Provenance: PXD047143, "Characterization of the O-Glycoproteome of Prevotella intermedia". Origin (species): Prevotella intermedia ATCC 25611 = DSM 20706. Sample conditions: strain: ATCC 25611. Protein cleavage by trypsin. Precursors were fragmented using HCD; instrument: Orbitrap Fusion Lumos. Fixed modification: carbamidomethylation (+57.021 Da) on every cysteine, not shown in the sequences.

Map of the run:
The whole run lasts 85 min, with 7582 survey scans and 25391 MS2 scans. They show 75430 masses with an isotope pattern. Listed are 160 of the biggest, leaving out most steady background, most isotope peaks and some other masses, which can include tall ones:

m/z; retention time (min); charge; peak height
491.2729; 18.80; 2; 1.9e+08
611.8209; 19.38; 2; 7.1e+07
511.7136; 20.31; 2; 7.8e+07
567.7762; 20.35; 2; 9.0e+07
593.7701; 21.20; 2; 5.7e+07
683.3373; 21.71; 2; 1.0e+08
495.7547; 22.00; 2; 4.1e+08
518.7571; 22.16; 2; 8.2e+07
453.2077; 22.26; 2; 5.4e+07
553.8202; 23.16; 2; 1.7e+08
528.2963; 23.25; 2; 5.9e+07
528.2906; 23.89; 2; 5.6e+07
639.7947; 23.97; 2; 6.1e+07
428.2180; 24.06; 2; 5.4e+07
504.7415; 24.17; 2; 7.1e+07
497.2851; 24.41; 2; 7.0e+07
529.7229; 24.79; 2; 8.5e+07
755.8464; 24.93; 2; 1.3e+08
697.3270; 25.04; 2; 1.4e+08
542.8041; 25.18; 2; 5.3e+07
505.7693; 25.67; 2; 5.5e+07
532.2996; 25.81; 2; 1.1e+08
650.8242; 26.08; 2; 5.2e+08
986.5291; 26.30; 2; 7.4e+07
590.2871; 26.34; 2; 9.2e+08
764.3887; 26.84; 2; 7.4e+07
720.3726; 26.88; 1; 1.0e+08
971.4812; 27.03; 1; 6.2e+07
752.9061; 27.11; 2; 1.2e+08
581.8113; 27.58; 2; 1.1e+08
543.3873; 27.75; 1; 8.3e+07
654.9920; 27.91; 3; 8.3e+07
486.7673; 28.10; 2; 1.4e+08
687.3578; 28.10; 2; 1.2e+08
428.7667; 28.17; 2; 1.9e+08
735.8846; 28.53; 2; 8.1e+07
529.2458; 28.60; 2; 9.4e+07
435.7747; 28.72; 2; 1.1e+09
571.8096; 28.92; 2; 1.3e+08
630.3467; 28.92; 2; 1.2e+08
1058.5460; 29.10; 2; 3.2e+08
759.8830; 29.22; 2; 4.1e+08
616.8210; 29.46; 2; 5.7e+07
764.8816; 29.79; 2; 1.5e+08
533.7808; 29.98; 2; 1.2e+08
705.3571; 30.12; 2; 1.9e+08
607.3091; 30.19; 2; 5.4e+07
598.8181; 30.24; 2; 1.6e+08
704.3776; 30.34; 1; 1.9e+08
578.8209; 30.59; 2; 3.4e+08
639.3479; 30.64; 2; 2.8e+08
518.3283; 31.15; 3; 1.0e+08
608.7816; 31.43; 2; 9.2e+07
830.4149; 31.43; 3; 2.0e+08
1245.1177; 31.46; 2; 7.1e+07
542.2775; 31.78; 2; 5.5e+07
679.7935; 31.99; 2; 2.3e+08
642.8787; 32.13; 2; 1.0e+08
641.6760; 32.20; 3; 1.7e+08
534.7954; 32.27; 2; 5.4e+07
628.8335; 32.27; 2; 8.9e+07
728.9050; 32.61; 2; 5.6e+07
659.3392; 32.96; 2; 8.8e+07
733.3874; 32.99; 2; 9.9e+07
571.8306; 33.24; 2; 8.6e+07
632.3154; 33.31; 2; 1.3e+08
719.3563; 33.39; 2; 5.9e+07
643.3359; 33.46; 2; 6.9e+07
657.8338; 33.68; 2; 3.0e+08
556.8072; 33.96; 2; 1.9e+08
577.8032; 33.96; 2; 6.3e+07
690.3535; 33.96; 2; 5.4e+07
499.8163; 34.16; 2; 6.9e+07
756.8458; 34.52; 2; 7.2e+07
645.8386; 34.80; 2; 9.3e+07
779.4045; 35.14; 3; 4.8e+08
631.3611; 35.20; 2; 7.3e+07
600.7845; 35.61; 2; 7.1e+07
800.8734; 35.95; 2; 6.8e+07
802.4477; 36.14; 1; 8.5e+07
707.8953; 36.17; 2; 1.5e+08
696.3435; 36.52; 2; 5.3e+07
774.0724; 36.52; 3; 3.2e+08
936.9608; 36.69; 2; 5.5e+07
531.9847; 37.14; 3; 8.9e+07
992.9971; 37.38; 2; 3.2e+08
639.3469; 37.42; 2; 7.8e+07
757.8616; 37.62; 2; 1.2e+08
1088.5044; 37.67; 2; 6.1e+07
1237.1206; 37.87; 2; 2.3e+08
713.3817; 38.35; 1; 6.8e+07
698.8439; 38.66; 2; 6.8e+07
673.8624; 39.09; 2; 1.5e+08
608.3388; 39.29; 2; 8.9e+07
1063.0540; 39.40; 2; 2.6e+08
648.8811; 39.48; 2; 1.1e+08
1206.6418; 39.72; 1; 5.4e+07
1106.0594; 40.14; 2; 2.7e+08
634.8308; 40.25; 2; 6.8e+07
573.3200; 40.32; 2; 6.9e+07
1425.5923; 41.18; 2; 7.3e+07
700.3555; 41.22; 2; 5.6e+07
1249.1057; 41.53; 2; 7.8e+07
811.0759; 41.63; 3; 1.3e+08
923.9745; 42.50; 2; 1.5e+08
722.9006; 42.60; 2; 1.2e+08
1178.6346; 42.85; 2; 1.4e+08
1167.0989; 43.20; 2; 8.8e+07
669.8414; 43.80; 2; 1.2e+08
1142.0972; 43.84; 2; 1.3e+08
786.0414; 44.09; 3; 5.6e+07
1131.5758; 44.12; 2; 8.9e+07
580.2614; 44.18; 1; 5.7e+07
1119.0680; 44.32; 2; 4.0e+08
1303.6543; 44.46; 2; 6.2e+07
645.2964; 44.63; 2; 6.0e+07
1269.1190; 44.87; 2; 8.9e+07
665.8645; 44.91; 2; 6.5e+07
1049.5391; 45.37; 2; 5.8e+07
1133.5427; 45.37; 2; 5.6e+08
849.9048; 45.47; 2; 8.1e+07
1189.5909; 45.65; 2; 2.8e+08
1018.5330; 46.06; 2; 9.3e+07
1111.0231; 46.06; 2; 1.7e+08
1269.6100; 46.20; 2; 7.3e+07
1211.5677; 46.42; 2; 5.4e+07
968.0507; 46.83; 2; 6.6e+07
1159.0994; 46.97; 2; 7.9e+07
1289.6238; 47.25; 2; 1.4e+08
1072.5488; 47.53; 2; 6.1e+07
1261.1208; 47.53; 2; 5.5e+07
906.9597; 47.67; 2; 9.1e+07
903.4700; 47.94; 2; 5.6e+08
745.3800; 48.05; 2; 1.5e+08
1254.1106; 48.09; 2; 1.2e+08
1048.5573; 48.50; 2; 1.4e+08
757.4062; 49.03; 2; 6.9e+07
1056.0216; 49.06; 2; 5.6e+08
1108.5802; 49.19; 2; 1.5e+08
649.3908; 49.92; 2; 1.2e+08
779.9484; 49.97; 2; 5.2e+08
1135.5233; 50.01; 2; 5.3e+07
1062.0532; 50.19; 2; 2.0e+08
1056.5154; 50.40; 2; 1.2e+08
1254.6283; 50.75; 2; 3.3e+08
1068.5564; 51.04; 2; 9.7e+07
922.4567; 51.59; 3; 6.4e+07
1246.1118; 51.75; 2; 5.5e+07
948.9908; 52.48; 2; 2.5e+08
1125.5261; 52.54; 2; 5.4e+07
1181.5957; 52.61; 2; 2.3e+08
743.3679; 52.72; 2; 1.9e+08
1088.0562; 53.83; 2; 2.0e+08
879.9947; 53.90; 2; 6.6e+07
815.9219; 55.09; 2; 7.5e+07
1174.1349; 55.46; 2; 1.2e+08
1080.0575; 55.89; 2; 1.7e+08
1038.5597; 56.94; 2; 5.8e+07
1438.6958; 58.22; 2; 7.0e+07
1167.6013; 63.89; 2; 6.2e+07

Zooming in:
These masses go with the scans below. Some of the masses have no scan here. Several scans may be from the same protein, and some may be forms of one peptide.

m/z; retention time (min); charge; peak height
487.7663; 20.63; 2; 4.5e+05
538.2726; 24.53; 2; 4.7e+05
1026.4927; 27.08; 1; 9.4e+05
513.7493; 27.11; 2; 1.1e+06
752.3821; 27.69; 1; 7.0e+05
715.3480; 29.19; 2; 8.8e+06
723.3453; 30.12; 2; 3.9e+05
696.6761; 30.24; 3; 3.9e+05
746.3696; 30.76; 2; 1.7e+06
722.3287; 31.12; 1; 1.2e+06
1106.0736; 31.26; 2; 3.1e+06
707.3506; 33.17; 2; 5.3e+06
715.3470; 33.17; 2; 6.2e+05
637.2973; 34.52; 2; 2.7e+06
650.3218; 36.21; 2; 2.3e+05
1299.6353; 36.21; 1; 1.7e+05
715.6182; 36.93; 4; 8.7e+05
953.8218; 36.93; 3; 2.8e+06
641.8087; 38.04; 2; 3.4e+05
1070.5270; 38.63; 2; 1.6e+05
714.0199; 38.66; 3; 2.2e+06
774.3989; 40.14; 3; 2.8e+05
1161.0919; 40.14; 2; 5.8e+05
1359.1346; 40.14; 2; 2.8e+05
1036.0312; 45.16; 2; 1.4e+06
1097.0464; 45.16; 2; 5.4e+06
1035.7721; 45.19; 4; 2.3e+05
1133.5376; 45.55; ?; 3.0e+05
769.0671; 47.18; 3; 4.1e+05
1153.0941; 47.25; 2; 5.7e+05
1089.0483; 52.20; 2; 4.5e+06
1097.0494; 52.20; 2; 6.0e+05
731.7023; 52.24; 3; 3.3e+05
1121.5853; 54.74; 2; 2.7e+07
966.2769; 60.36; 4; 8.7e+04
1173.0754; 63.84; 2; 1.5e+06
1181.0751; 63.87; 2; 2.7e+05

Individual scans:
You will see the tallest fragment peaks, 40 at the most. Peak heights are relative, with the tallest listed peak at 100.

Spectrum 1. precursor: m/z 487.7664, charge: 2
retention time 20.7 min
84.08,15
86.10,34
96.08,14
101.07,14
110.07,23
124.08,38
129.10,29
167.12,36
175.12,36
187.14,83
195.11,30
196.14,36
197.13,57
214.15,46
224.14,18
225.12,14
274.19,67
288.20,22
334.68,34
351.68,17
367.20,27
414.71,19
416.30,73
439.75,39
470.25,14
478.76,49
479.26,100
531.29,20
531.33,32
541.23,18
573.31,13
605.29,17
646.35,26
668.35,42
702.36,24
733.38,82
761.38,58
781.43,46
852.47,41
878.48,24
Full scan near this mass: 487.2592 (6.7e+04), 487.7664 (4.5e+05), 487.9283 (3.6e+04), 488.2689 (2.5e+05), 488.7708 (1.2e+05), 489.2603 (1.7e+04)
Assignments:
733.38,y6
416.30,y3
478.76,precursor-H2O 2+
214.15,a2
86.10,imm(L/I)
531.33,y4
129.10,y1-H2O
367.20,y6 2+
646.35,y5
414.71,b7 2+
541.23,b5-H2O
224.14,b2-H2O
84.08,imm(K-NH3)
225.12,b2-NH3
101.07,a1
Suggested sequence: QLSDDIRK 99%

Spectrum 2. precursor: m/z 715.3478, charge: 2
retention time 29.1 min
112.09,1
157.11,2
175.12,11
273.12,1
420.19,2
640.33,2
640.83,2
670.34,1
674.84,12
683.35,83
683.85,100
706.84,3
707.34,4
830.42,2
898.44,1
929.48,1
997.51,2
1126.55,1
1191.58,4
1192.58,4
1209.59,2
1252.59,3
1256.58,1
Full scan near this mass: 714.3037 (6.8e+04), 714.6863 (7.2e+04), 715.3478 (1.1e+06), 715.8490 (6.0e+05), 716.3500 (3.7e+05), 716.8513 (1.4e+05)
Assignments:
683.85,precursor-CH4SO 2+ M+1
683.35,precursor-CH4SO 2+
175.12,y1
1192.58,b10-CH4SO M+1
1191.58,b10-CH4SO
707.34,precursor-NH3 2+ M+1
706.84,precursor-NH3 2+
1209.59,y10-CH4SO
997.51,y8
420.19,y3-NH3
830.42,b7-CH4SO
157.11,y1-H2O
1126.55,y9
112.09,imm(R-NH3)
929.48,b8-CH4SO
898.44,y7
273.12,y2-NH3
1256.58,y10-NH3
Suggested sequence: RM[Oxidation]EVYAQVFDR 90%

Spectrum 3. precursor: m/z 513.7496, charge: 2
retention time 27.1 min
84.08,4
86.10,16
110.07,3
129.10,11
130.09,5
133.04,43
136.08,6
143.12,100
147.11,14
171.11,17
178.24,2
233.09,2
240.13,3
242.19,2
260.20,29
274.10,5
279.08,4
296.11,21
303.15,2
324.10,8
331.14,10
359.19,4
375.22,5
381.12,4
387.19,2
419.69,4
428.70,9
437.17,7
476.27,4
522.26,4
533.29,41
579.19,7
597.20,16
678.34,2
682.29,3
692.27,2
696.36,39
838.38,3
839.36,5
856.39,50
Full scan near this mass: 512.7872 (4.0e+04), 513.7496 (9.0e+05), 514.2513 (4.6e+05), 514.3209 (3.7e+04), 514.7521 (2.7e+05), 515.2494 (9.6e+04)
Assignments:
143.12,a2
856.39,y7
133.04,imm(C(cam))
533.29,y5
696.36,y6
260.20,y2
296.11,internal CY-CO
171.11,b2
86.10,imm(L/I)
147.11,y1
129.10,y1-H2O
331.14,b3
428.70,y7 2+
324.10,internal CY
437.17,internal YGTD
136.08,imm(Y)
130.09,y1-NH3
839.36,y7-NH3
375.22,y3
274.10,internal GTD
476.27,y4
381.12,internal CYG
419.69,y7-H2O 2+
84.08,imm(K-NH3)
838.38,y7-H2O
242.19,y2-H2O
678.34,y6-H2O
387.19,internal GTDI
303.15,a3
Suggested sequence: GICYGTDIK 99%

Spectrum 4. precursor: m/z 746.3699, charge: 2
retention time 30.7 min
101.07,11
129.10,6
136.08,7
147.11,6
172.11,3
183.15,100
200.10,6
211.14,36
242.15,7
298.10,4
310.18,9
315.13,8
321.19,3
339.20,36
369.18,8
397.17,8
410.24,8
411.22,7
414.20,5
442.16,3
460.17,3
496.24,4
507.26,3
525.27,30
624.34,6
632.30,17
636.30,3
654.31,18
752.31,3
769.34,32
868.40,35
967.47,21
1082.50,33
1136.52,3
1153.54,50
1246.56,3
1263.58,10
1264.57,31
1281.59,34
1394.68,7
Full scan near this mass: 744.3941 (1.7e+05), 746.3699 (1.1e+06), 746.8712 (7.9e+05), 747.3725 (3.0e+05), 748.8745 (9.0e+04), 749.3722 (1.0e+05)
Assignments:
183.15,a2
1153.54,y10
339.20,b3
211.14,b2
868.40,y7
1281.59,y11
1082.50,y9
769.34,y6
1264.57,y11-NH3
525.27,b5
967.47,b9
654.31,y5
632.30,y11-H2O 2+
101.07,imm(Q)
1263.58,y11-H2O
310.18,y2
410.24,b4
315.13,internal QAD
411.22,y3
242.15,internal IQ
136.08,imm(Y)
1394.68,y12
624.34,b6
147.11,y1
129.10,y1-H2O
200.10,internal QA
414.20,internal QADV
507.26,b5-H2O
636.30,y5-H2O
460.17,internal DENT
1136.52,y10-NH3
321.19,b3-H2O
172.11,internal QA-CO
752.31,y6-NH3
Suggested sequence: PIQADVVDENTYK 99%

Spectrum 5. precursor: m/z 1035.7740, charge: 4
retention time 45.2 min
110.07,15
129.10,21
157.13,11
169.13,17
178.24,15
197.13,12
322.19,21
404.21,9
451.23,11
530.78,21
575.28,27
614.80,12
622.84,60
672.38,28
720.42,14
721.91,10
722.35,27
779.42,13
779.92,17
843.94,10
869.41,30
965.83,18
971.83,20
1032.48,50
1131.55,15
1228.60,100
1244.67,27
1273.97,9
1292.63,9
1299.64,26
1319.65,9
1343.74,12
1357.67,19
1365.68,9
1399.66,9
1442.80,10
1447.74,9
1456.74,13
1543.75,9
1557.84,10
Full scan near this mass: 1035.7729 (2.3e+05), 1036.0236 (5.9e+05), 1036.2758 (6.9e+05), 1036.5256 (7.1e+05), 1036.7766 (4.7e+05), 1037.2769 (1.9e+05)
Assignments:
1228.60,y11
622.84,b11 2+
1032.48,y9
869.41,y8
672.38,b12 2+
722.35,y7
1244.67,b11
575.28,y6
1299.64,y12
322.19,b3
129.10,y1-H2O
169.13,internal PV-CO
779.92,b14 2+ M+1
110.07,imm(H)
1131.55,y10
720.42,b6
779.42,b14 2+
1456.74,b25 2+
1343.74,b12
614.80,y11 2+
197.13,internal PV
157.13,a2
451.23,b4
1442.80,b13
721.91,b13 2+
843.94,b15 2+
1557.84,b14
1447.74,b25-H2O 2+
404.21,y4
Suggested sequence: ALHEIRPIQADVVDENTYKEYLDKAPVYFFGNGAEK 90%

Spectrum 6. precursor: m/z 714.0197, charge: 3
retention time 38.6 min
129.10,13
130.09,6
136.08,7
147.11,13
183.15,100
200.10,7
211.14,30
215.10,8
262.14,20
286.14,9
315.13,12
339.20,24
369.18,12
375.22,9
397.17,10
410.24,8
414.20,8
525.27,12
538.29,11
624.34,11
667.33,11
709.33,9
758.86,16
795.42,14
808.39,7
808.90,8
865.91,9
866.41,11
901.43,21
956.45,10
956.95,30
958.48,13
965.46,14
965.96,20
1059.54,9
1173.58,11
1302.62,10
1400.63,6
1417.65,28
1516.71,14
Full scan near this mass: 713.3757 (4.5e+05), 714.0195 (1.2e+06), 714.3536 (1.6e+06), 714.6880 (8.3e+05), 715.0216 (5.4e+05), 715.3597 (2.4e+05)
Relative to scan 4, the neutral mass is about 648.31 Da heavier. The peaks in common include that scan's b2, b3, b4, b5, b6 and y1. Moved by the same mass: scan 4's y2 to 958.48 (y7 here), y3 to 1059.54 (y8 here), y5 to 1302.62 (y10 here), y6 to 1417.65 (y11 here), y7 to 1516.71 (y12 here).
Assignments:
183.15,a2
211.14,b2
956.95,y16-NH3 2+
1417.65,y11
339.20,b3
901.43,y15 2+
262.14,y2
965.96,y16 2+ M+1
758.86,y12 2+
795.42,y6
965.46,y16 2+
1516.71,y12
129.10,y1-H2O
958.48,y7
147.11,y1
315.13,internal QAD
525.27,b5
538.29,y4
624.34,b6
667.33,y5
1173.58,y9
866.41,y14 2+ M+1
956.45,y16-H2O 2+
1302.62,y10
286.14,internal ADV
1059.54,y8
709.33,y11 2+
865.91,y14 2+
375.22,y3
410.24,b4
414.20,internal QADV
808.90,y13 2+ M+1
215.10,internal DV
136.08,imm(Y)
808.39,y13 2+
200.10,internal QA
130.09,y1-NH3
1400.63,y11-NH3
Suggested sequence: PIQADVVDENTYKEYLDK 99%

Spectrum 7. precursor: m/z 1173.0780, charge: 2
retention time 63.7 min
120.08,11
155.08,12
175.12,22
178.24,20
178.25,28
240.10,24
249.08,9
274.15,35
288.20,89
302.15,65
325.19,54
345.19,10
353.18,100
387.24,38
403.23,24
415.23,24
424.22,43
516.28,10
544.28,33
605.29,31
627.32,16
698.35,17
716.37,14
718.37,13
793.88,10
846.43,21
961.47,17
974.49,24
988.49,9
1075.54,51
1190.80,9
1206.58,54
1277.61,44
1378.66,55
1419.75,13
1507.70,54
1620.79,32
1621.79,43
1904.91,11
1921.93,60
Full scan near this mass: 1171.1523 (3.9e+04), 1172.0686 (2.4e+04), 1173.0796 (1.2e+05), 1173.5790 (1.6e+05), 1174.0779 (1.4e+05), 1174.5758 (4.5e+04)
Assignments:
353.18,b4
288.20,y2
302.15,internal PGF
1921.93,y17
1378.66,y12
325.19,a4
1507.70,y13
1206.58,y10
1075.54,y9
1277.61,y11
424.22,b5
1621.79,y14 M+1
544.28,internal PGFIE
1620.79,y14
605.29,y5
240.10,b3
974.49,y8
403.23,y3
415.23,internal PGFI
175.12,y1
846.43,y7
961.47,y17 2+
718.37,y6
155.08,internal PG
120.08,imm(F)
1904.91,y17-NH3
Suggested sequence: AN[Ammonia-loss]AIAPGFIETAMTQQLSDDIR 70% or something else 30%

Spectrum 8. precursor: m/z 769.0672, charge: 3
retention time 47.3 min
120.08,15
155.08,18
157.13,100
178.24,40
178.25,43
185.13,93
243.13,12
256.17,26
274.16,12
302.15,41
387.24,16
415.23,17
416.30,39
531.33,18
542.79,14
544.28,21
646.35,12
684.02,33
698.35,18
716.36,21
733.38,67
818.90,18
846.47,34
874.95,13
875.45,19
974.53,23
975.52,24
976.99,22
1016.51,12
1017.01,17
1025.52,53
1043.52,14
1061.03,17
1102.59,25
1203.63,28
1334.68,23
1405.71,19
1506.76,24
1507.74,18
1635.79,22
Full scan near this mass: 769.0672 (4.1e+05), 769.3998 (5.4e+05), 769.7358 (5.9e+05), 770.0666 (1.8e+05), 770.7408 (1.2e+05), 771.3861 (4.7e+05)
Against scan 1, the neutral mass is about 1330.66 Da heavier. Recurring here: scan 1's y3, y4, y5 and y6.
Assignments:
157.13,a2
185.13,b2
733.38,y6
1025.52,y18 2+
302.15,internal PGF
416.30,y3
846.47,y7
684.02,y18 3+
1203.63,y10
256.17,b3
1102.59,y9
1506.76,y13
974.53,y8
1334.68,y11
976.99,y17 2+
716.36,y6-NH3
544.28,internal PGFIE
1405.71,y12
875.45,y15 2+ M+1
155.08,internal PG
531.33,y4
415.23,internal PGFI
1061.03,y19 2+
1017.01,y18-NH3 2+
120.08,imm(F)
542.79,y9-H2O 2+
874.95,y15 2+
243.13,internal IE
1016.51,y18-H2O 2+
646.35,y5
Suggested sequence: AIAPGFIETAMTQQLSDDIRK 99%

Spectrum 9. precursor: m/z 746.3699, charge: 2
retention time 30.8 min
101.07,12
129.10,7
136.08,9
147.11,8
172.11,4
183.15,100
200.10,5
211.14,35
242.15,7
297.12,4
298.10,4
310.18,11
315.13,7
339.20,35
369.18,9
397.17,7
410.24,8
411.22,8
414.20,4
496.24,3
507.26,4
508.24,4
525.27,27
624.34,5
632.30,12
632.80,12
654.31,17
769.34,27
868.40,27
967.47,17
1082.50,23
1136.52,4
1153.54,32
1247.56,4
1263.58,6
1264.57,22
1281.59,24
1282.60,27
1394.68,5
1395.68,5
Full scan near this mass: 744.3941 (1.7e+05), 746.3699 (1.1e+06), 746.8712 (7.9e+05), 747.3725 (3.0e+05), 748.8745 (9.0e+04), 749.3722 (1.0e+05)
Same precursor as scan 4 and at about the same time. Shared peaks include scan 4's y3, y5, y6, y7, y9, y10, y11 and y12.
Assignments:
183.15,a2
339.20,b3
211.14,b2
1153.54,y10
525.27,b5
868.40,y7
769.34,y6
1282.60,y11 M+1
1281.59,y11
1082.50,y9
1264.57,y11-NH3
967.47,b9
654.31,y5
632.80,y11-H2O 2+ M+1
632.30,y11-H2O 2+
101.07,imm(Q)
310.18,y2
136.08,imm(Y)
147.11,y1
410.24,b4
411.22,y3
242.15,internal IQ
129.10,y1-H2O
315.13,internal QAD
1263.58,y11-H2O
1395.68,y12 M+1
1394.68,y12
624.34,b6
200.10,internal QA
172.11,internal QA-CO
508.24,b5-NH3
1136.52,y10-NH3
507.26,b5-H2O
414.20,internal QADV
Suggested sequence: PIQADVVDENTYK 99%

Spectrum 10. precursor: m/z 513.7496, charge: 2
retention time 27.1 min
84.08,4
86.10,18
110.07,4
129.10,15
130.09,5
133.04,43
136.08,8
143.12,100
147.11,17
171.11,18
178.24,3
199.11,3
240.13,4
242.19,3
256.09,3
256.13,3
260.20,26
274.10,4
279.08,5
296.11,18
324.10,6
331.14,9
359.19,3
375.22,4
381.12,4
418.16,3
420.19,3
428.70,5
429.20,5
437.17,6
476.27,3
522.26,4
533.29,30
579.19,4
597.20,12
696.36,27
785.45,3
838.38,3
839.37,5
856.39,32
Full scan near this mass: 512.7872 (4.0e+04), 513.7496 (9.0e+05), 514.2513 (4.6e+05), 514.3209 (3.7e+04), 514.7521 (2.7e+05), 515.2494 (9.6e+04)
The same precursor as scan 3 and at about the same time. Shared peaks include that scan's y1, y2, y3, y4, y5, y6, y7 and y7 2+.
Assignments:
143.12,a2
133.04,imm(C(cam))
856.39,y7
533.29,y5
696.36,y6
260.20,y2
171.11,b2
86.10,imm(L/I)
296.11,internal CY-CO
147.11,y1
129.10,y1-H2O
331.14,b3
136.08,imm(Y)
437.17,internal YGTD
324.10,internal CY
428.70,y7 2+
429.20,y7 2+ M+1
130.09,y1-NH3
839.37,y7-NH3
84.08,imm(K-NH3)
381.12,internal CYG
274.10,internal GTD
375.22,y3
476.27,y4
256.09,internal GTD-H2O
838.38,y7-H2O
242.19,y2-H2O
Suggested sequence: GICYGTDIK 99%

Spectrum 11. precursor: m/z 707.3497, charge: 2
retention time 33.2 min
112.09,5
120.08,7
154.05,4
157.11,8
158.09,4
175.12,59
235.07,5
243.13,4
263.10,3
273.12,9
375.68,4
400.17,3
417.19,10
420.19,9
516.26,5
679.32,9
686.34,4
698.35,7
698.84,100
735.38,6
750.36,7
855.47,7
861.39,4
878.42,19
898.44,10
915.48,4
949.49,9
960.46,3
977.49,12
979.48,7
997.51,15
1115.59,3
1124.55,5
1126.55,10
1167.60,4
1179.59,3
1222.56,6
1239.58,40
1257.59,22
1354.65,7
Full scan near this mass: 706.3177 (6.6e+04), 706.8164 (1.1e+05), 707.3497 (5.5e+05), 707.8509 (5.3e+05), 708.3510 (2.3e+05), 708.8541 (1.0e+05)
Relative to scan 2, this peptide measures about 16.00 Da lighter. Recurring here: scan 2's y1, y7, y8 and y9.
Assignments:
698.84,precursor-NH3 2+
175.12,y1
1239.58,b10
1257.59,y10
878.42,b7
997.51,y8
977.49,b8
1126.55,y9
898.44,y7
417.19,b3
679.32,b5
273.12,y2-NH3
949.49,a8
420.19,y3-NH3
157.11,y1-H2O
698.35,precursor-H2O 2+
750.36,b6
120.08,imm(F)
1222.56,b10-NH3
735.38,y6
112.09,imm(R-NH3)
1124.55,b9
516.26,b4
158.09,y1-NH3
375.68,b6 2+
861.39,b7-NH3
400.17,b3-NH3
960.46,b8-NH3
263.10,internal FD
Suggested sequence: RMEVYAQVFDR 99%

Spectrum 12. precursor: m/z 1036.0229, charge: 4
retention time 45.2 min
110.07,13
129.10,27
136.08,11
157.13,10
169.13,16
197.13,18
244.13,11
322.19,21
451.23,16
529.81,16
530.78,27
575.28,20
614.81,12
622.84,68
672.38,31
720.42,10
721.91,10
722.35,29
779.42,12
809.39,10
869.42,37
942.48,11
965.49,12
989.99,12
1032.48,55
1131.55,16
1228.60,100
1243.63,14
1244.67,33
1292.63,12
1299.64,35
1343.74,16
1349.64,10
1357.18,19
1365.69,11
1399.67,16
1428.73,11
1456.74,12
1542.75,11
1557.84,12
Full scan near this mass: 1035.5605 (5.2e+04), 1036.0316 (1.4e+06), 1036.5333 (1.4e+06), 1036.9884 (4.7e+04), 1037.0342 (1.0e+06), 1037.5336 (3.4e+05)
Assignments:
1228.60,y11
622.84,b11 2+
1032.48,y9
869.42,y8
1299.64,y12
1244.67,b11
672.38,b12 2+
722.35,y7
129.10,y1-H2O
322.19,b3
575.28,y6
1357.18,b23 2+
197.13,internal PV
529.81,b9 2+
451.23,b4
1343.74,b12
169.13,internal PV-CO
1131.55,y10
110.07,imm(H)
1557.84,b14
1456.74,b25 2+
779.42,b14 2+
614.81,y11 2+
942.48,b17-H2O 2+
1542.75,y14
136.08,imm(Y)
244.13,internal DK
157.13,a2
1349.64,y23 2+
720.42,b6
721.91,b13 2+
Suggested sequence: ALHEIRPIQADVVDENTYKEYLDKAPVYFFGNGAEK at M+1 90%

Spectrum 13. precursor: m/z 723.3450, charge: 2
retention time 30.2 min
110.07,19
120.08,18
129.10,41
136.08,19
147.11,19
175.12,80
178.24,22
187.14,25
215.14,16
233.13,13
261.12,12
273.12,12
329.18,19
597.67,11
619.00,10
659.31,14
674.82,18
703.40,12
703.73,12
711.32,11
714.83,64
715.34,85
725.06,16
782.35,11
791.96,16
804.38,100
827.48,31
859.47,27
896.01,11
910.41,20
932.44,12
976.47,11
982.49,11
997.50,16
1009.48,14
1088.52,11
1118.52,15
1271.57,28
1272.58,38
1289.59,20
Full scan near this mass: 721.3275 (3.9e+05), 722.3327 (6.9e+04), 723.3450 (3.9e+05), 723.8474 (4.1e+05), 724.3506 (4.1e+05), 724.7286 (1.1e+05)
Against scan 11, this peptide measures about 31.99 Da heavier. Shared peaks include scan 11's y1 and y8. Shifted by that mass: that scan's b5 to 711.32, b6 to 782.35, b7 to 910.41, b8 to 1009.48, b10 to 1271.57.
Assignments:
715.34,precursor-NH3 2+ M+1
175.12,y1
714.83,precursor-NH3 2+
1272.58,b10 M+1
1271.57,b10
1289.59,y10
910.41,b7
136.08,imm(Y)
120.08,imm(F)
997.50,y8
1009.48,b8
273.12,y2-NH3
782.35,b6
711.32,b5
Suggested sequence: RM[Dioxidation]EVYAQVFDR 85% or something else 15%

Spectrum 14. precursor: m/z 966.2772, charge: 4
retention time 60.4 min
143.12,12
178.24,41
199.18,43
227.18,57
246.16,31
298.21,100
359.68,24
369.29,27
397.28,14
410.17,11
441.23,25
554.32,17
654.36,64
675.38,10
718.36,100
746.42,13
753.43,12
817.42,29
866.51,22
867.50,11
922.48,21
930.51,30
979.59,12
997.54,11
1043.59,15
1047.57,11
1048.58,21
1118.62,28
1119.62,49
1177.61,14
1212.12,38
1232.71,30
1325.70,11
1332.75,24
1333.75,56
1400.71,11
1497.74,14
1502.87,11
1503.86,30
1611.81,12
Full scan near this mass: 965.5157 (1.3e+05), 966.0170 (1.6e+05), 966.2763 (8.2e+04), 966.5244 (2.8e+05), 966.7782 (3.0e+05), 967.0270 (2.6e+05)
Assignments:
718.36,y6
298.21,b3
654.36,y6-CH4SO
227.18,b2
199.18,a2
246.16,y2
930.51,y8
817.42,y7
369.29,a4
441.23,internal PTLE
359.68,y6 2+
866.51,y8-CH4SO
554.32,internal PTLEL
1043.59,y9
397.28,b4
979.59,y9-CH4SO
753.43,y7-CH4SO
1325.70,y12-H2O
Suggested sequence: LIAVPTLELLCVPVLLHHEEIEDNALLVPM[Oxidation]IDAR 60% or something else 40%
Probable co-eluting peptide: DGPSAGITIATSIASALTQR [z=2] - y6 675.38, y7 746.42, y10 1047.57, y11 1118.62, y13 1332.75

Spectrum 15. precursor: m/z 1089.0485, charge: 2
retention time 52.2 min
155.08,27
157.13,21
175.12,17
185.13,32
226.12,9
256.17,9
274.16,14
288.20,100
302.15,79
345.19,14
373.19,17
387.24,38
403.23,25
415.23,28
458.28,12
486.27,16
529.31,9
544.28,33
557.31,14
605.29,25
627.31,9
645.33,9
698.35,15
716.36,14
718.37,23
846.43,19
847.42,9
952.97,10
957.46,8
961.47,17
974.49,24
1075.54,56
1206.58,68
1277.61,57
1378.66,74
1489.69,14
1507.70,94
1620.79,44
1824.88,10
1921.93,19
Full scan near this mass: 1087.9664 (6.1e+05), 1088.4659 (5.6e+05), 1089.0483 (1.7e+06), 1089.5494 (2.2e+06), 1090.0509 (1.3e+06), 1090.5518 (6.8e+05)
Against scan 8, the neutral mass is about 128.10 Da lighter. The peaks in common include scan 8's b2 and b3. Moved by the same mass: that scan's y3 to 288.20 (y2 here), y4 to 403.23 (y3 here), y6 to 605.29 (y5 here), y7 to 718.37 (y6 here), y8 to 846.43 (y7 here).
Assignments:
288.20,y2
1507.70,y13
302.15,internal PGF
1378.66,y12
1206.58,y10
1277.61,y11
1075.54,y9
1620.79,y14
544.28,internal PGFIE
185.13,b2
415.23,internal PGFI
155.08,internal PG
403.23,y3
605.29,y5
974.49,y8
718.37,y6
157.13,a2
1921.93,y17
846.43,y7
175.12,y1
373.19,internal APGF
961.47,y17 2+
557.31,b6
1489.69,y13-H2O
1824.88,y16
952.97,y17-NH3 2+
256.17,b3
645.33,internal PGFIET
529.31,a6
226.12,internal APG
957.46,y8-NH3
Suggested sequence: AIAPGFIETAMTQQLSDDIR 99%

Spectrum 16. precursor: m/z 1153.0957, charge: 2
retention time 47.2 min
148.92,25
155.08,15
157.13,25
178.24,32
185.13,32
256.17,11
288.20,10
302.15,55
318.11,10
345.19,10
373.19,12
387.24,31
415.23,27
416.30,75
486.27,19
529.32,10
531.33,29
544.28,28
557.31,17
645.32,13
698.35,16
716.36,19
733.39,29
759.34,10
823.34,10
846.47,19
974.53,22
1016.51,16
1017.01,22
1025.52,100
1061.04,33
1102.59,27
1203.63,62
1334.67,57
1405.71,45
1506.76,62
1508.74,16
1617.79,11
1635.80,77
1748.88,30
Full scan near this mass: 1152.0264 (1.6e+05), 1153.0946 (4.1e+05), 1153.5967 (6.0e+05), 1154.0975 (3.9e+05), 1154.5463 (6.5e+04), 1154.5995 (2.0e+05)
Same neutral mass as scan 8, in a different charge state and at about the same time. The peaks in common include scan 8's y7, y8, y9, y11, y12, y13, y18 2+ and y19 2+.
Assignments:
1025.52,y18 2+
1635.80,y14
416.30,y3
1506.76,y13
1334.67,y11
302.15,internal PGF
1405.71,y12
1061.04,y19 2+
185.13,b2
1748.88,y15
733.39,y6
531.33,y4
544.28,internal PGFIE
415.23,internal PGFI
1102.59,y9
157.13,a2
1017.01,y18-NH3 2+
974.53,y8
846.47,y7
716.36,y6-NH3
557.31,b6
1016.51,y18-H2O 2+
155.08,internal PG
645.32,internal PGFIET
373.19,internal APGF
1617.79,y14-H2O
256.17,b3
529.32,a6
Suggested sequence: AIAPGFIETAMTQQLSDDIRK 99%

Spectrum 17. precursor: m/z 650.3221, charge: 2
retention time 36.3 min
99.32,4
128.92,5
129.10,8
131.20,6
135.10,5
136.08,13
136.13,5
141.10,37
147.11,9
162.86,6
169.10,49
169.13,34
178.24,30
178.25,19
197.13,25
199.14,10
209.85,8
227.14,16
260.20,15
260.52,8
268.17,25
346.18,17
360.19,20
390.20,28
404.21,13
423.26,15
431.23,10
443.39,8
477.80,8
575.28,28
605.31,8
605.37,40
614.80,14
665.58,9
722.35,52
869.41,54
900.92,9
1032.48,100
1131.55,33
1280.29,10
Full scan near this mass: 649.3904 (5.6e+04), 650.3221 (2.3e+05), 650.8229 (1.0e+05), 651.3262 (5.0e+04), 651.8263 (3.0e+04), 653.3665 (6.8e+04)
Relative to scan 5, this peptide measures about 2840.44 Da lighter. Recurring here: scan 5's y4, y6, y7, y8, y9, y10 and y11 2+.
Assignments:
1032.48,y9
869.41,y8
722.35,y7
169.10,b2
141.10,a2
169.13,internal PV-CO
1131.55,y10
575.28,y6
197.13,internal PV
268.17,b3
360.19,internal PVY
614.80,y11 2+
136.08,imm(Y)
404.21,y4
431.23,b4
147.11,y1
129.10,y1-H2O
Suggested sequence: APVYFFGNGAEK 99%

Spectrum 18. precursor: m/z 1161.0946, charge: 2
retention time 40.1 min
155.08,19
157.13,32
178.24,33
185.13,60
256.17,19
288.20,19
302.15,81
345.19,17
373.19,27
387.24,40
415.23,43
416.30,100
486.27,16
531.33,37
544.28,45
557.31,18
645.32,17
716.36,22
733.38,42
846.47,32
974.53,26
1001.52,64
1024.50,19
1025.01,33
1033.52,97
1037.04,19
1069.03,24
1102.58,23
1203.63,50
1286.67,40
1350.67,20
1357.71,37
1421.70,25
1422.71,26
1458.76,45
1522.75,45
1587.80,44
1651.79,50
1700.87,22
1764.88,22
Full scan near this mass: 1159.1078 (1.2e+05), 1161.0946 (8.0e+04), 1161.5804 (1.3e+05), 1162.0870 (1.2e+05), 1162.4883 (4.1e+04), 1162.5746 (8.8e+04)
Against scan 8, the neutral mass is about 15.99 Da heavier. Shared peaks include that scan's b3, y3, y4, y6, y7, y8, y9 and y10. Shifted by that mass, divided by the ion's charge: scan 8's y11 to 1350.67, y12 to 1421.70, y13 to 1522.75, y18 2+ to 1033.52, y19 2+ to 1069.03.
Assignments:
416.30,y3
1033.52,y18 2+
302.15,internal PGF
1001.52,y18-CH4SO 2+
185.13,b2
1651.79,y14
1203.63,y10
1458.76,y13-CH4SO
1522.75,y13
544.28,internal PGFIE
1587.80,y14-CH4SO
415.23,internal PGFI
733.38,y6
1286.67,y11-CH4SO
1357.71,y12-CH4SO
531.33,y4
1025.01,y18-H2O 2+ M+1
157.13,a2
846.47,y7
373.19,internal APGF
1422.71,y12 M+1
974.53,y8
1421.70,y12
1069.03,y19 2+
1102.58,y9
716.36,y6-NH3
1764.88,y15
1350.67,y11
1024.50,y18-H2O 2+
1037.04,y19-CH4SO 2+
155.08,internal PG
256.17,b3
557.31,b6
645.32,internal PGFIET
Suggested sequence: AIAPGFIETAM[Oxidation]TQQLSDDIRK 99%

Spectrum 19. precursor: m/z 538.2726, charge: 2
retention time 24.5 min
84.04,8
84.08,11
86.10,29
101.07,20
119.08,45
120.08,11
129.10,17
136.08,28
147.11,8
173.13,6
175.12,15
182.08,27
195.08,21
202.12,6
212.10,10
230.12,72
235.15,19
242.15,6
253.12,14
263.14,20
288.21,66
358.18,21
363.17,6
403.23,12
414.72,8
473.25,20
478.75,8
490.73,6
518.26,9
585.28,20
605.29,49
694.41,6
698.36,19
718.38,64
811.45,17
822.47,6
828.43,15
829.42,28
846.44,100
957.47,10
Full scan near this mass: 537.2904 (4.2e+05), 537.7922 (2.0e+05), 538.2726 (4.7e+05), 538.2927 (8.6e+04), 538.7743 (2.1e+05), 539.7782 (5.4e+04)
Relative to scan 15, this peptide measures about 1101.55 Da lighter. Recurring here: scan 15's y1, y2, y3, y5, y6 and y7.
Assignments:
846.44,y7
230.12,b2
288.21,y2
718.38,y6
605.29,y5
86.10,imm(L/I)
829.42,y7-NH3
358.18,b3
101.07,imm(Q)
175.12,y1
828.43,y7-H2O
403.23,y3
957.47,y8-NH3
212.10,b2-H2O
518.26,y4
478.75,y8-H2O 2+
84.04,imm(Q-NH3)
414.72,y7-H2O 2+
242.15,internal QL
202.12,a2
Suggested sequence: TQQLSDDIR 99%

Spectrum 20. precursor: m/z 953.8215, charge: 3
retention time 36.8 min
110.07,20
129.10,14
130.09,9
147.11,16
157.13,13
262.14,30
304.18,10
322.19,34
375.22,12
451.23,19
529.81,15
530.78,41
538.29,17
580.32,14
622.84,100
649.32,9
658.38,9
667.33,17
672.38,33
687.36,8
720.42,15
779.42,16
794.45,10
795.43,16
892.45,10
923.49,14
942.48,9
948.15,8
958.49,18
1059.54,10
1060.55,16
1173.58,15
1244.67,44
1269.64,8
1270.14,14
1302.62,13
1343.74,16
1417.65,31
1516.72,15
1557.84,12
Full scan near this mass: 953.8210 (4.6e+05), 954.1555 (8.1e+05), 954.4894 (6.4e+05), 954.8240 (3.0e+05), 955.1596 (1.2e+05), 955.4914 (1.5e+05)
Compared with scan 6, this peptide measures about 719.41 Da heavier. Recurring here: that scan's y5, y6, y7, y8, y9, y10, y11 and y12. Moved by the same mass: that scan's b5 to 1244.67 (b11 here), b6 to 1343.74 (b12 here).
Assignments:
622.84,b11 2+
1244.67,b11
322.19,b3
672.38,b12 2+
1417.65,y11
262.14,y2
110.07,imm(H)
451.23,b4
958.49,y7
667.33,y5
538.29,y4
779.42,b14 2+
1343.74,b12
795.43,y6
147.11,y1
1516.72,y12
529.81,b9 2+
1173.58,y9
720.42,b6
1270.14,y21 2+ M+1
129.10,y1-H2O
1302.62,y10
157.13,a2
375.22,y3
1557.84,b14
304.18,b3-H2O
1059.54,y8
892.45,b16-NH3 2+
649.32,y5-H2O
942.48,b17-H2O 2+
130.09,y1-NH3
1269.64,y21 2+
948.15,precursor-NH3 3+
Suggested sequence: ALHEIRPIQADVVDENTYKEYLDK 99%

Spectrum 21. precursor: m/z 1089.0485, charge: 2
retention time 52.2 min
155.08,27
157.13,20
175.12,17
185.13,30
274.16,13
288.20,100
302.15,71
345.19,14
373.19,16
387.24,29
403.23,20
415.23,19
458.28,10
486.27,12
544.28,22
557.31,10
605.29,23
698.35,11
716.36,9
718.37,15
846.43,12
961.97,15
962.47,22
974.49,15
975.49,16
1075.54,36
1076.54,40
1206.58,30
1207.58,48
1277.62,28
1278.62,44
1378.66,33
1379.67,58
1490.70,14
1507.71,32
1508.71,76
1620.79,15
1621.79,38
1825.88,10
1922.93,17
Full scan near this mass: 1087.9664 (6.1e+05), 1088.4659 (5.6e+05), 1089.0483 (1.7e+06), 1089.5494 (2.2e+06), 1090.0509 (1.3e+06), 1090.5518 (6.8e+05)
The same precursor as scan 15 and at about the same time. Shared peaks include scan 15's y7, y8, y9, y10, y11, y12, y13 and y14.
Assignments:
288.20,y2
302.15,internal PGF
1278.62,y11 M+1
1076.54,y9 M+1
1075.54,y9
1378.66,y12
1507.71,y13
1206.58,y10
185.13,b2
1277.62,y11
155.08,internal PG
605.29,y5
544.28,internal PGFIE
403.23,y3
157.13,a2
415.23,internal PGFI
175.12,y1
975.49,y8 M+1
373.19,internal APGF
718.37,y6
1620.79,y14
974.49,y8
846.43,y7
557.31,b6
Suggested sequence: AIAPGFIETAMTQQLSDDIR 99%

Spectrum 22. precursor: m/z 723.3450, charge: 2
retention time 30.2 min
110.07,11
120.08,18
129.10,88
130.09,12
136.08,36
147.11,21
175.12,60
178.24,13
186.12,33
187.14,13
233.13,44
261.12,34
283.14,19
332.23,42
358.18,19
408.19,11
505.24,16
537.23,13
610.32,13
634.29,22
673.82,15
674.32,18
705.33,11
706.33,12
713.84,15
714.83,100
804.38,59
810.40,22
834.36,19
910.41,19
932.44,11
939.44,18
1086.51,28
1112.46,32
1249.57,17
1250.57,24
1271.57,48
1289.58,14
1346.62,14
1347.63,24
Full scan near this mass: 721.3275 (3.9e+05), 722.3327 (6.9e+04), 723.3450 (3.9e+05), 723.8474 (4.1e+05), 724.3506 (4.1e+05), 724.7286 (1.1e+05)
Assignments:
714.83,precursor-NH3 2+
175.12,y1
1271.57,b10
136.08,imm(Y)
910.41,b7
120.08,imm(F)
505.24,b8 2+
1289.58,y10
Suggested sequence: RM[Dioxidation]EVYAQVFDR 35% or something else 65%

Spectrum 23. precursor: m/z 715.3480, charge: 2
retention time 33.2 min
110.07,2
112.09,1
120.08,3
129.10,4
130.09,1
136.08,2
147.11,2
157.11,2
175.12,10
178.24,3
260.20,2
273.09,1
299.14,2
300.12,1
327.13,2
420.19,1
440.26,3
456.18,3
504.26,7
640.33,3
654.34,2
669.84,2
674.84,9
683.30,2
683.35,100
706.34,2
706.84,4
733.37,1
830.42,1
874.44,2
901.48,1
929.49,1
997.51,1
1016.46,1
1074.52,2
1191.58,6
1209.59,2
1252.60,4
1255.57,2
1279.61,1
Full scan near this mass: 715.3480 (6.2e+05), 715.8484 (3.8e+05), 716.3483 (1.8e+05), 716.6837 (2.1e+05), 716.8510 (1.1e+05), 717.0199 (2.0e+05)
Against scan 11, this peptide measures about 16.00 Da heavier. Shared peaks include scan 11's y1 and y8. Moved by the same mass: scan 11's b10 to 1255.57.
Assignments:
683.35,precursor-CH4SO 2+
175.12,y1
1191.58,b10-CH4SO
706.84,precursor-NH3 2+
120.08,imm(F)
1255.57,b10
136.08,imm(Y)
1209.59,y10-CH4SO
706.34,precursor-H2O 2+
157.11,y1-H2O
420.19,y3-NH3
997.51,y8
830.42,b7-CH4SO
112.09,imm(R-NH3)
Suggested sequence: RM[Oxidation]EVYAQVFDR 60% or something else 40%

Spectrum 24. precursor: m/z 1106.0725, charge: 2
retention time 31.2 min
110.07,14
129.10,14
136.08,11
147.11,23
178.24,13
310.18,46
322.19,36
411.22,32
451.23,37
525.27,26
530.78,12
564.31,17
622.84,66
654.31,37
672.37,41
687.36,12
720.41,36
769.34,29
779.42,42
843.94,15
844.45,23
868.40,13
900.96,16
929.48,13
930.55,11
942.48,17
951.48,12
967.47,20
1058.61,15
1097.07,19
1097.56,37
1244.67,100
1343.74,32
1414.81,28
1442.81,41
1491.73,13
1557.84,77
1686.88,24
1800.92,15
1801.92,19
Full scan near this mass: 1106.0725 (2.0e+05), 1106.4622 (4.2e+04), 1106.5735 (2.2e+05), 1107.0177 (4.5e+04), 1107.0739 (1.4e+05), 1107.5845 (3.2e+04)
Compared with scan 20, this peptide measures about 648.31 Da lighter. The peaks in common include that scan's b6, b11, b11 2+, b12, b12 2+, b14, b14 2+ and y1. Moved by the same mass: scan 20's y7 to 310.18 (y2 here), y8 to 411.22 (y3 here), y9 to 525.27 (y4 here), y10 to 654.31 (y5 here), y11 to 769.34 (y6 here).
Assignments:
1244.67,b11
1557.84,b14
622.84,b11 2+
310.18,y2
779.42,b14 2+
1442.81,b13
672.37,b12 2+
1097.56,precursor-NH3 2+
451.23,b4
654.31,y5
322.19,b3
720.41,b6
1343.74,b12
411.22,y3
769.34,y6
1414.81,a13
525.27,y4
1686.88,b15
147.11,y1
844.45,b15 2+ M+1
967.47,y8
1097.07,precursor-H2O 2+
1801.92,b16 M+1
942.48,b17-H2O 2+
564.31,b5
900.96,b16 2+
1058.61,b9
843.94,b15 2+
1800.92,b16
129.10,y1-H2O
110.07,imm(H)
868.40,y7
1491.73,y13
951.48,b17 2+
136.08,imm(Y)
930.55,b8
Suggested sequence: ALHEIRPIQADVVDENTYK 99%

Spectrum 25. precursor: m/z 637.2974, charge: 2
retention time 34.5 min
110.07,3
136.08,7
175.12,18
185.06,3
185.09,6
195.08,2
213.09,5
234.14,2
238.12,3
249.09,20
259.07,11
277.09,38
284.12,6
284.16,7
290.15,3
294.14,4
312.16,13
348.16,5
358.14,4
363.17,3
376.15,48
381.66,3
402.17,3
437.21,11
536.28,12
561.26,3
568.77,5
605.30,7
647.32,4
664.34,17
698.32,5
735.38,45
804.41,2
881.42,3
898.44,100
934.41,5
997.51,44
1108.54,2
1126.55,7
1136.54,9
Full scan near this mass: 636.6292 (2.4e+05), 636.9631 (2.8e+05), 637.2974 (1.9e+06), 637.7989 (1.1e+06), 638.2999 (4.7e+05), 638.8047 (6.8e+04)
Against scan 2, this peptide measures about 156.10 Da lighter. The peaks in common include that scan's y1, y7, y8 and y9.
Assignments:
898.44,y7
376.15,b3
735.38,y6
997.51,y8
277.09,b2
249.09,a2
175.12,y1
664.34,y5
312.16,b3-CH4SO
536.28,y4
259.07,b2-H2O
437.21,y3
1126.55,y9
605.30,precursor-CH4SO 2+
136.08,imm(Y)
213.09,b2-CH4SO
348.16,a3
647.32,y5-NH3
358.14,b3-H2O
290.15,y2
363.17,internal YAQ
881.42,y7-NH3
1108.54,y9-H2O
Suggested sequence: M[Oxidation]EVYAQVFDR 99%

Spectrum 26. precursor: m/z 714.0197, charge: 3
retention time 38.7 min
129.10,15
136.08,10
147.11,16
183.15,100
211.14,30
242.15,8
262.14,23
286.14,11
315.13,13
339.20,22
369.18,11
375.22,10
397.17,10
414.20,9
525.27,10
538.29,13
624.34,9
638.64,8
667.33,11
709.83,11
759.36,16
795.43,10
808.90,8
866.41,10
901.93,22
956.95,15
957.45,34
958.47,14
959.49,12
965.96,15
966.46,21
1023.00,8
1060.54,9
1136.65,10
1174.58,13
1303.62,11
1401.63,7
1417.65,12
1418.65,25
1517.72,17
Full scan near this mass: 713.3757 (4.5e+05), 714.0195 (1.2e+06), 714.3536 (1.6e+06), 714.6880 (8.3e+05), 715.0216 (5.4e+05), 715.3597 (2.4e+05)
The same precursor as scan 6 and at about the same time. Recurring here: scan 6's b6, y1, y2, y3, y4, y5, y6 and y11.
Assignments:
183.15,a2
957.45,y16-NH3 2+ M+1
211.14,b2
262.14,y2
339.20,b3
147.11,y1
129.10,y1-H2O
956.95,y16-NH3 2+
538.29,y4
315.13,internal QAD
1417.65,y11
667.33,y5
286.14,internal ADV
375.22,y3
525.27,b5
795.43,y6
136.08,imm(Y)
414.20,internal QADV
624.34,b6
242.15,internal IQ
Suggested sequence: PIQADVVDENTYKEYLDK 99%

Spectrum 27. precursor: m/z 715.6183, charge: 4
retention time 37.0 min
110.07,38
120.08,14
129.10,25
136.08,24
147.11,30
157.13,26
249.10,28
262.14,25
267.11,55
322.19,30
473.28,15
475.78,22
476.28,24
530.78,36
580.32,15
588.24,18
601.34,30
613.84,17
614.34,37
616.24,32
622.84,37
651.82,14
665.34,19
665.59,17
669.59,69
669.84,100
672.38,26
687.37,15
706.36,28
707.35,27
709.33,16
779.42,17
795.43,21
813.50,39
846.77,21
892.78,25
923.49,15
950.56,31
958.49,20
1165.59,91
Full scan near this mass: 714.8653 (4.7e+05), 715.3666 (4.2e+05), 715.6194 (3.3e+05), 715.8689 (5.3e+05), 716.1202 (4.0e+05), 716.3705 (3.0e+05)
The same neutral mass as scan 20, in a different charge state and at about the same time. Shared peaks include scan 20's b3, b11 2+, b12 2+, b14 2+, y1, y2, y6 and y7.
Assignments:
669.84,y22 4+ M+1
669.59,y22 4+
110.07,imm(H)
622.84,b11 2+
322.19,b3
147.11,y1
157.13,a2
672.38,b12 2+
262.14,y2
129.10,y1-H2O
136.08,imm(Y)
795.43,y6
846.77,y21 3+
958.49,y7
779.42,b14 2+
613.84,b11-H2O 2+
709.33,y11 2+
651.82,y10 2+
Suggested sequence: ALHEIRPIQADVVDENTYKEYLDK 90%
Probable co-eluting peptide: SDFEHVLQIANR [z=2] - y4 473.28, y5 601.34, b5 616.24, y7 813.50, y8 950.56

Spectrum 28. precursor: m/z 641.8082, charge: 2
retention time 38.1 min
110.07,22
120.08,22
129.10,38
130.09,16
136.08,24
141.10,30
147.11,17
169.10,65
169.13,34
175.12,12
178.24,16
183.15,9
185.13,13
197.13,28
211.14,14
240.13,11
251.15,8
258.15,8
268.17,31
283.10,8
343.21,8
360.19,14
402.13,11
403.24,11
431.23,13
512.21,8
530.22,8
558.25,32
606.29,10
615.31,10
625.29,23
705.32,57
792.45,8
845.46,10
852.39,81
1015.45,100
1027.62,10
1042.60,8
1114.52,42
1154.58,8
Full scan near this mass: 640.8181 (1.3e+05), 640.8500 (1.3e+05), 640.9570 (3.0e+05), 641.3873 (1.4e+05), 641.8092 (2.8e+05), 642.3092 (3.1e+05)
Compared with scan 17, the neutral mass is about 17.03 Da lighter. Recurring here: that scan's b2, b3, b4 and y1. Shifted by that mass: that scan's y6 to 558.25, y7 to 705.32, y8 to 852.39, y9 to 1015.45, y10 to 1114.52.
Assignments:
1015.45,y9
852.39,y8
169.10,b2
705.32,y7
1114.52,y10
129.10,y1-H2O
169.13,internal PV-CO
558.25,y6
268.17,b3
141.10,a2
197.13,internal PV
136.08,imm(Y)
120.08,imm(F)
147.11,y1
130.09,y1-NH3
360.19,internal PVY
431.23,b4
403.24,a4
606.29,y11 2+
283.10,internal GN[Ammonia-loss]GA
258.15,y2-H2O
Suggested sequence: APVYFFGN[Ammonia-loss]GAEK 70% or something else 30%

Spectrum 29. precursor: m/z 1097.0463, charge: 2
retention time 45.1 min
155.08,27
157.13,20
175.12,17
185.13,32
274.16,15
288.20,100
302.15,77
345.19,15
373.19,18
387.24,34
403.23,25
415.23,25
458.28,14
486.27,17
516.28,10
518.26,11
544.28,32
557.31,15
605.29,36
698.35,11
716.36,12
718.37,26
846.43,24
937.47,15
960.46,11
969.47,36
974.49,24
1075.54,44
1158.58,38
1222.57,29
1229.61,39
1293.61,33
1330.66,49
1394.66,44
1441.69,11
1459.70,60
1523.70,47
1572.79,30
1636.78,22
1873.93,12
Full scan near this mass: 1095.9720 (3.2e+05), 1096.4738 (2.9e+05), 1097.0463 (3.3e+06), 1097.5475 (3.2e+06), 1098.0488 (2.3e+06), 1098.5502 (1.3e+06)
Compared with scan 15, this peptide measures about 16.00 Da heavier. Recurring here: scan 15's y1, y2, y3, y5, y6, y7, y8 and y9. Shifted by that mass: scan 15's y10 to 1222.57, y11 to 1293.61, y12 to 1394.66, y13 to 1523.70, y14 to 1636.78.
Assignments:
288.20,y2
302.15,internal PGF
1459.70,y13-CH4SO
1330.66,y12-CH4SO
1523.70,y13
1075.54,y9
1394.66,y12
1229.61,y11-CH4SO
1158.58,y10-CH4SO
605.29,y5
969.47,y17 2+
1293.61,y11
185.13,b2
544.28,internal PGFIE
1572.79,y14-CH4SO
1222.57,y10
155.08,internal PG
718.37,y6
415.23,internal PGFI
403.23,y3
974.49,y8
846.43,y7
1636.78,y14
157.13,a2
373.19,internal APGF
175.12,y1
557.31,b6
937.47,y17-CH4SO 2+
1873.93,y17-CH4SO
518.26,y4
960.46,y17-H2O 2+
Suggested sequence: AIAPGFIETAM[Oxidation]TQQLSDDIR 99%

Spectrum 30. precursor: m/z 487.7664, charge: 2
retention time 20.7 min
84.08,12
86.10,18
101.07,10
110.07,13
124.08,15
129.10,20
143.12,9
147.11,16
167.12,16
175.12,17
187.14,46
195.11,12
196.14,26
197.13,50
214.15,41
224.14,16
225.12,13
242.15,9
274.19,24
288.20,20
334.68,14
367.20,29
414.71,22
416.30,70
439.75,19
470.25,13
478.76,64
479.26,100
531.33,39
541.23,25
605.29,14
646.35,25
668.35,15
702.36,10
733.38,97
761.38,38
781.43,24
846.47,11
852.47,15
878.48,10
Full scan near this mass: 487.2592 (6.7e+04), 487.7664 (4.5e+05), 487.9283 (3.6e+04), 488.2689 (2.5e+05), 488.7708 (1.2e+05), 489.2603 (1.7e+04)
Same precursor as scan 1 and at about the same time. The peaks in common include that scan's b7 2+, y3, y4, y5, y6 and y6 2+.
Assignments:
479.26,precursor-NH3 2+
733.38,y6
416.30,y3
478.76,precursor-H2O 2+
214.15,a2
531.33,y4
367.20,y6 2+
541.23,b5-H2O
646.35,y5
414.71,b7 2+
129.10,y1-H2O
86.10,imm(L/I)
224.14,b2-H2O
147.11,y1
225.12,b2-NH3
84.08,imm(K-NH3)
846.47,y7
101.07,a1
242.15,b2
Suggested sequence: QLSDDIRK 99%

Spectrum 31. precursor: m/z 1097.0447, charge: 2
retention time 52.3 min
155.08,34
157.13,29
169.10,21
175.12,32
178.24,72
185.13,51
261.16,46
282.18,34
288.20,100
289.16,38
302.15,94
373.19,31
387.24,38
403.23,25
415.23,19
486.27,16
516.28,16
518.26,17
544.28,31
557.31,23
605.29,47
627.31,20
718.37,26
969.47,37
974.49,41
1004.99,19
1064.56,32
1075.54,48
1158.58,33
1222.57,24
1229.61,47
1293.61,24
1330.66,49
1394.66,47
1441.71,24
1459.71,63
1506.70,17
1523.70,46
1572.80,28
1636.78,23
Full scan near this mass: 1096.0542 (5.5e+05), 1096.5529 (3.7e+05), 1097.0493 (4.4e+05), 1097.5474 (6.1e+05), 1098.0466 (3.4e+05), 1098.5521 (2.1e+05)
Same precursor as scan 29, but 7 min later. Recurring here: scan 29's y8, y9, y10, y11, y12, y13, y14 and y17 2+.
Assignments:
288.20,y2
302.15,internal PGF
1459.71,y13-CH4SO
185.13,b2
1330.66,y12-CH4SO
1075.54,y9
1394.66,y12
605.29,y5
1229.61,y11-CH4SO
1523.70,y13
261.16,internal FI
974.49,y8
969.47,y17 2+
155.08,internal PG
282.18,internal IAP
1158.58,y10-CH4SO
175.12,y1
544.28,internal PGFIE
373.19,internal APGF
157.13,a2
718.37,y6
403.23,y3
1293.61,y11
1222.57,y10
1636.78,y14
557.31,b6
169.10,internal AP
415.23,internal PGFI
1004.99,y18 2+
518.26,y4
Suggested sequence: AIAPGFIETAM[Oxidation]TQQLSDDIR 99%

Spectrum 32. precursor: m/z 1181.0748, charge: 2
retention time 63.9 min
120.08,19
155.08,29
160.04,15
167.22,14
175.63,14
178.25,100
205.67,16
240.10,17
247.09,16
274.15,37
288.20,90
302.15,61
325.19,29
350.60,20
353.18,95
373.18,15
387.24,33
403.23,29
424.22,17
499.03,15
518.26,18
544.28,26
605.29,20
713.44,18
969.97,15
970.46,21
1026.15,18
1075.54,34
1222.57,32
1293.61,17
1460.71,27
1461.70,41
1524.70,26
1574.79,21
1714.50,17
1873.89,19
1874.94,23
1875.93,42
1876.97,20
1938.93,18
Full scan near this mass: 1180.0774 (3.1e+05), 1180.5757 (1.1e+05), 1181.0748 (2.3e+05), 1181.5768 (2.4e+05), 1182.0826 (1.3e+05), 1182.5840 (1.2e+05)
Assignments:
353.18,b4
288.20,y2
302.15,internal PGF
1075.54,y9
1222.57,y10
325.19,a4
403.23,y3
544.28,internal PGFIE
605.29,y5
120.08,imm(F)
518.26,y4
424.22,b5
240.10,b3
1293.61,y11
373.18,internal APGF
Suggested sequence: AN[Ammonia-loss]AIAPGFIETAM[Oxidation]TQQLSDDIR 40% or something else 60%

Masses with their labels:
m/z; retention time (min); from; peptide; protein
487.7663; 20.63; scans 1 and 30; QLSDDIRK; fabG
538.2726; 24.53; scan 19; TQQLSDDIR; fabG
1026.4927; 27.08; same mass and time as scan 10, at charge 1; GICYGTDIK; tsaB
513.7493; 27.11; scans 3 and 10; GICYGTDIK; tsaB
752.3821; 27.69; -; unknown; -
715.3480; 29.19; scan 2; RM[Oxidation]EVYAQVFDR; tsaB
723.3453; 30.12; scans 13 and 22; RM[Dioxidation]EVYAQVFDR; tsaB
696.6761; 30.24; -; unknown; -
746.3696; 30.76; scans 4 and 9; PIQADVVDENTYK; tsaB
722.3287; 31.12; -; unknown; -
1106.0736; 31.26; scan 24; ALHEIRPIQADVVDENTYK; tsaB
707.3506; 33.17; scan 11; RMEVYAQVFDR; tsaB
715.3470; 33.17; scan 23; RM[Oxidation]EVYAQVFDR (uncertain); tsaB, if the peptide is right
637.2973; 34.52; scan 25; M[Oxidation]EVYAQVFDR; tsaB
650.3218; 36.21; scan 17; APVYFFGNGAEK; tsaB
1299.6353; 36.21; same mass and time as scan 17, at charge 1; APVYFFGNGAEK; tsaB
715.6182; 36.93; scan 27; ALHEIRPIQADVVDENTYKEYLDK; tsaB
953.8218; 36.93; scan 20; ALHEIRPIQADVVDENTYKEYLDK; tsaB
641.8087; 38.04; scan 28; APVYFFGN[Ammonia-loss]GAEK (uncertain); tsaB, if the peptide is right
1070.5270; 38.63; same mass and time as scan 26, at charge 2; PIQADVVDENTYKEYLDK; tsaB
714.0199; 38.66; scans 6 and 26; PIQADVVDENTYKEYLDK; tsaB
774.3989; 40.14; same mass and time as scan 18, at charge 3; AIAPGFIETAM[Oxidation]TQQLSDDIRK; fabG
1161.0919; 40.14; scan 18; AIAPGFIETAM[Oxidation]TQQLSDDIRK; fabG
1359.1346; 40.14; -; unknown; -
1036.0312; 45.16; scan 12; ALHEIRPIQADVVDENTYKEYLDKAPVYFFGNGAEK at M+1; tsaB
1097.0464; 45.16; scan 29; AIAPGFIETAM[Oxidation]TQQLSDDIR; fabG
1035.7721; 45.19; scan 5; ALHEIRPIQADVVDENTYKEYLDKAPVYFFGNGAEK; tsaB
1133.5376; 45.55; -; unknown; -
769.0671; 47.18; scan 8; AIAPGFIETAMTQQLSDDIRK; fabG
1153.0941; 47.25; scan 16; AIAPGFIETAMTQQLSDDIRK; fabG
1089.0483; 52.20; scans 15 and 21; AIAPGFIETAMTQQLSDDIR; fabG
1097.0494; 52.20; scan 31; AIAPGFIETAM[Oxidation]TQQLSDDIR; fabG
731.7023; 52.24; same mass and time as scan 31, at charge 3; AIAPGFIETAM[Oxidation]TQQLSDDIR; fabG
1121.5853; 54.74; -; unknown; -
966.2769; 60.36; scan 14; LIAVPTLELLCVPVLLHHEEIEDNALLVPM[Oxidation]IDAR (uncertain); tsaB, if the peptide is right
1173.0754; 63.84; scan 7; AN[Ammonia-loss]AIAPGFIETAMTQQLSDDIR (uncertain); fabG, if the peptide is right
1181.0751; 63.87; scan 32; AN[Ammonia-loss]AIAPGFIETAM[Oxidation]TQQLSDDIR (only a guess); fabG, if the peptide is right

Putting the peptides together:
- Scans 1, 8, 15, 16, 18, 19, 21, 29, 30 and 31: 4 peptides of 3-oxoacyl-[acyl-carrier-protein] reductase (fabG, A0A0H5BA35). These scans cover residues 183-203 of its 248 residues. Scans 7 and 32 may belong here too.
- Scans 2, 3, 4, 5, 6, 9, 10, 11, 12, 13, 17, 20, 24, 25, 26 and 27: 9 peptides of Putative glycoprotease (tsaB, A0A0S3UL85). These scans cover residues 82-90 and 125-171 of its 230 residues. Scans 14, 22, 23 and 28 may belong here too.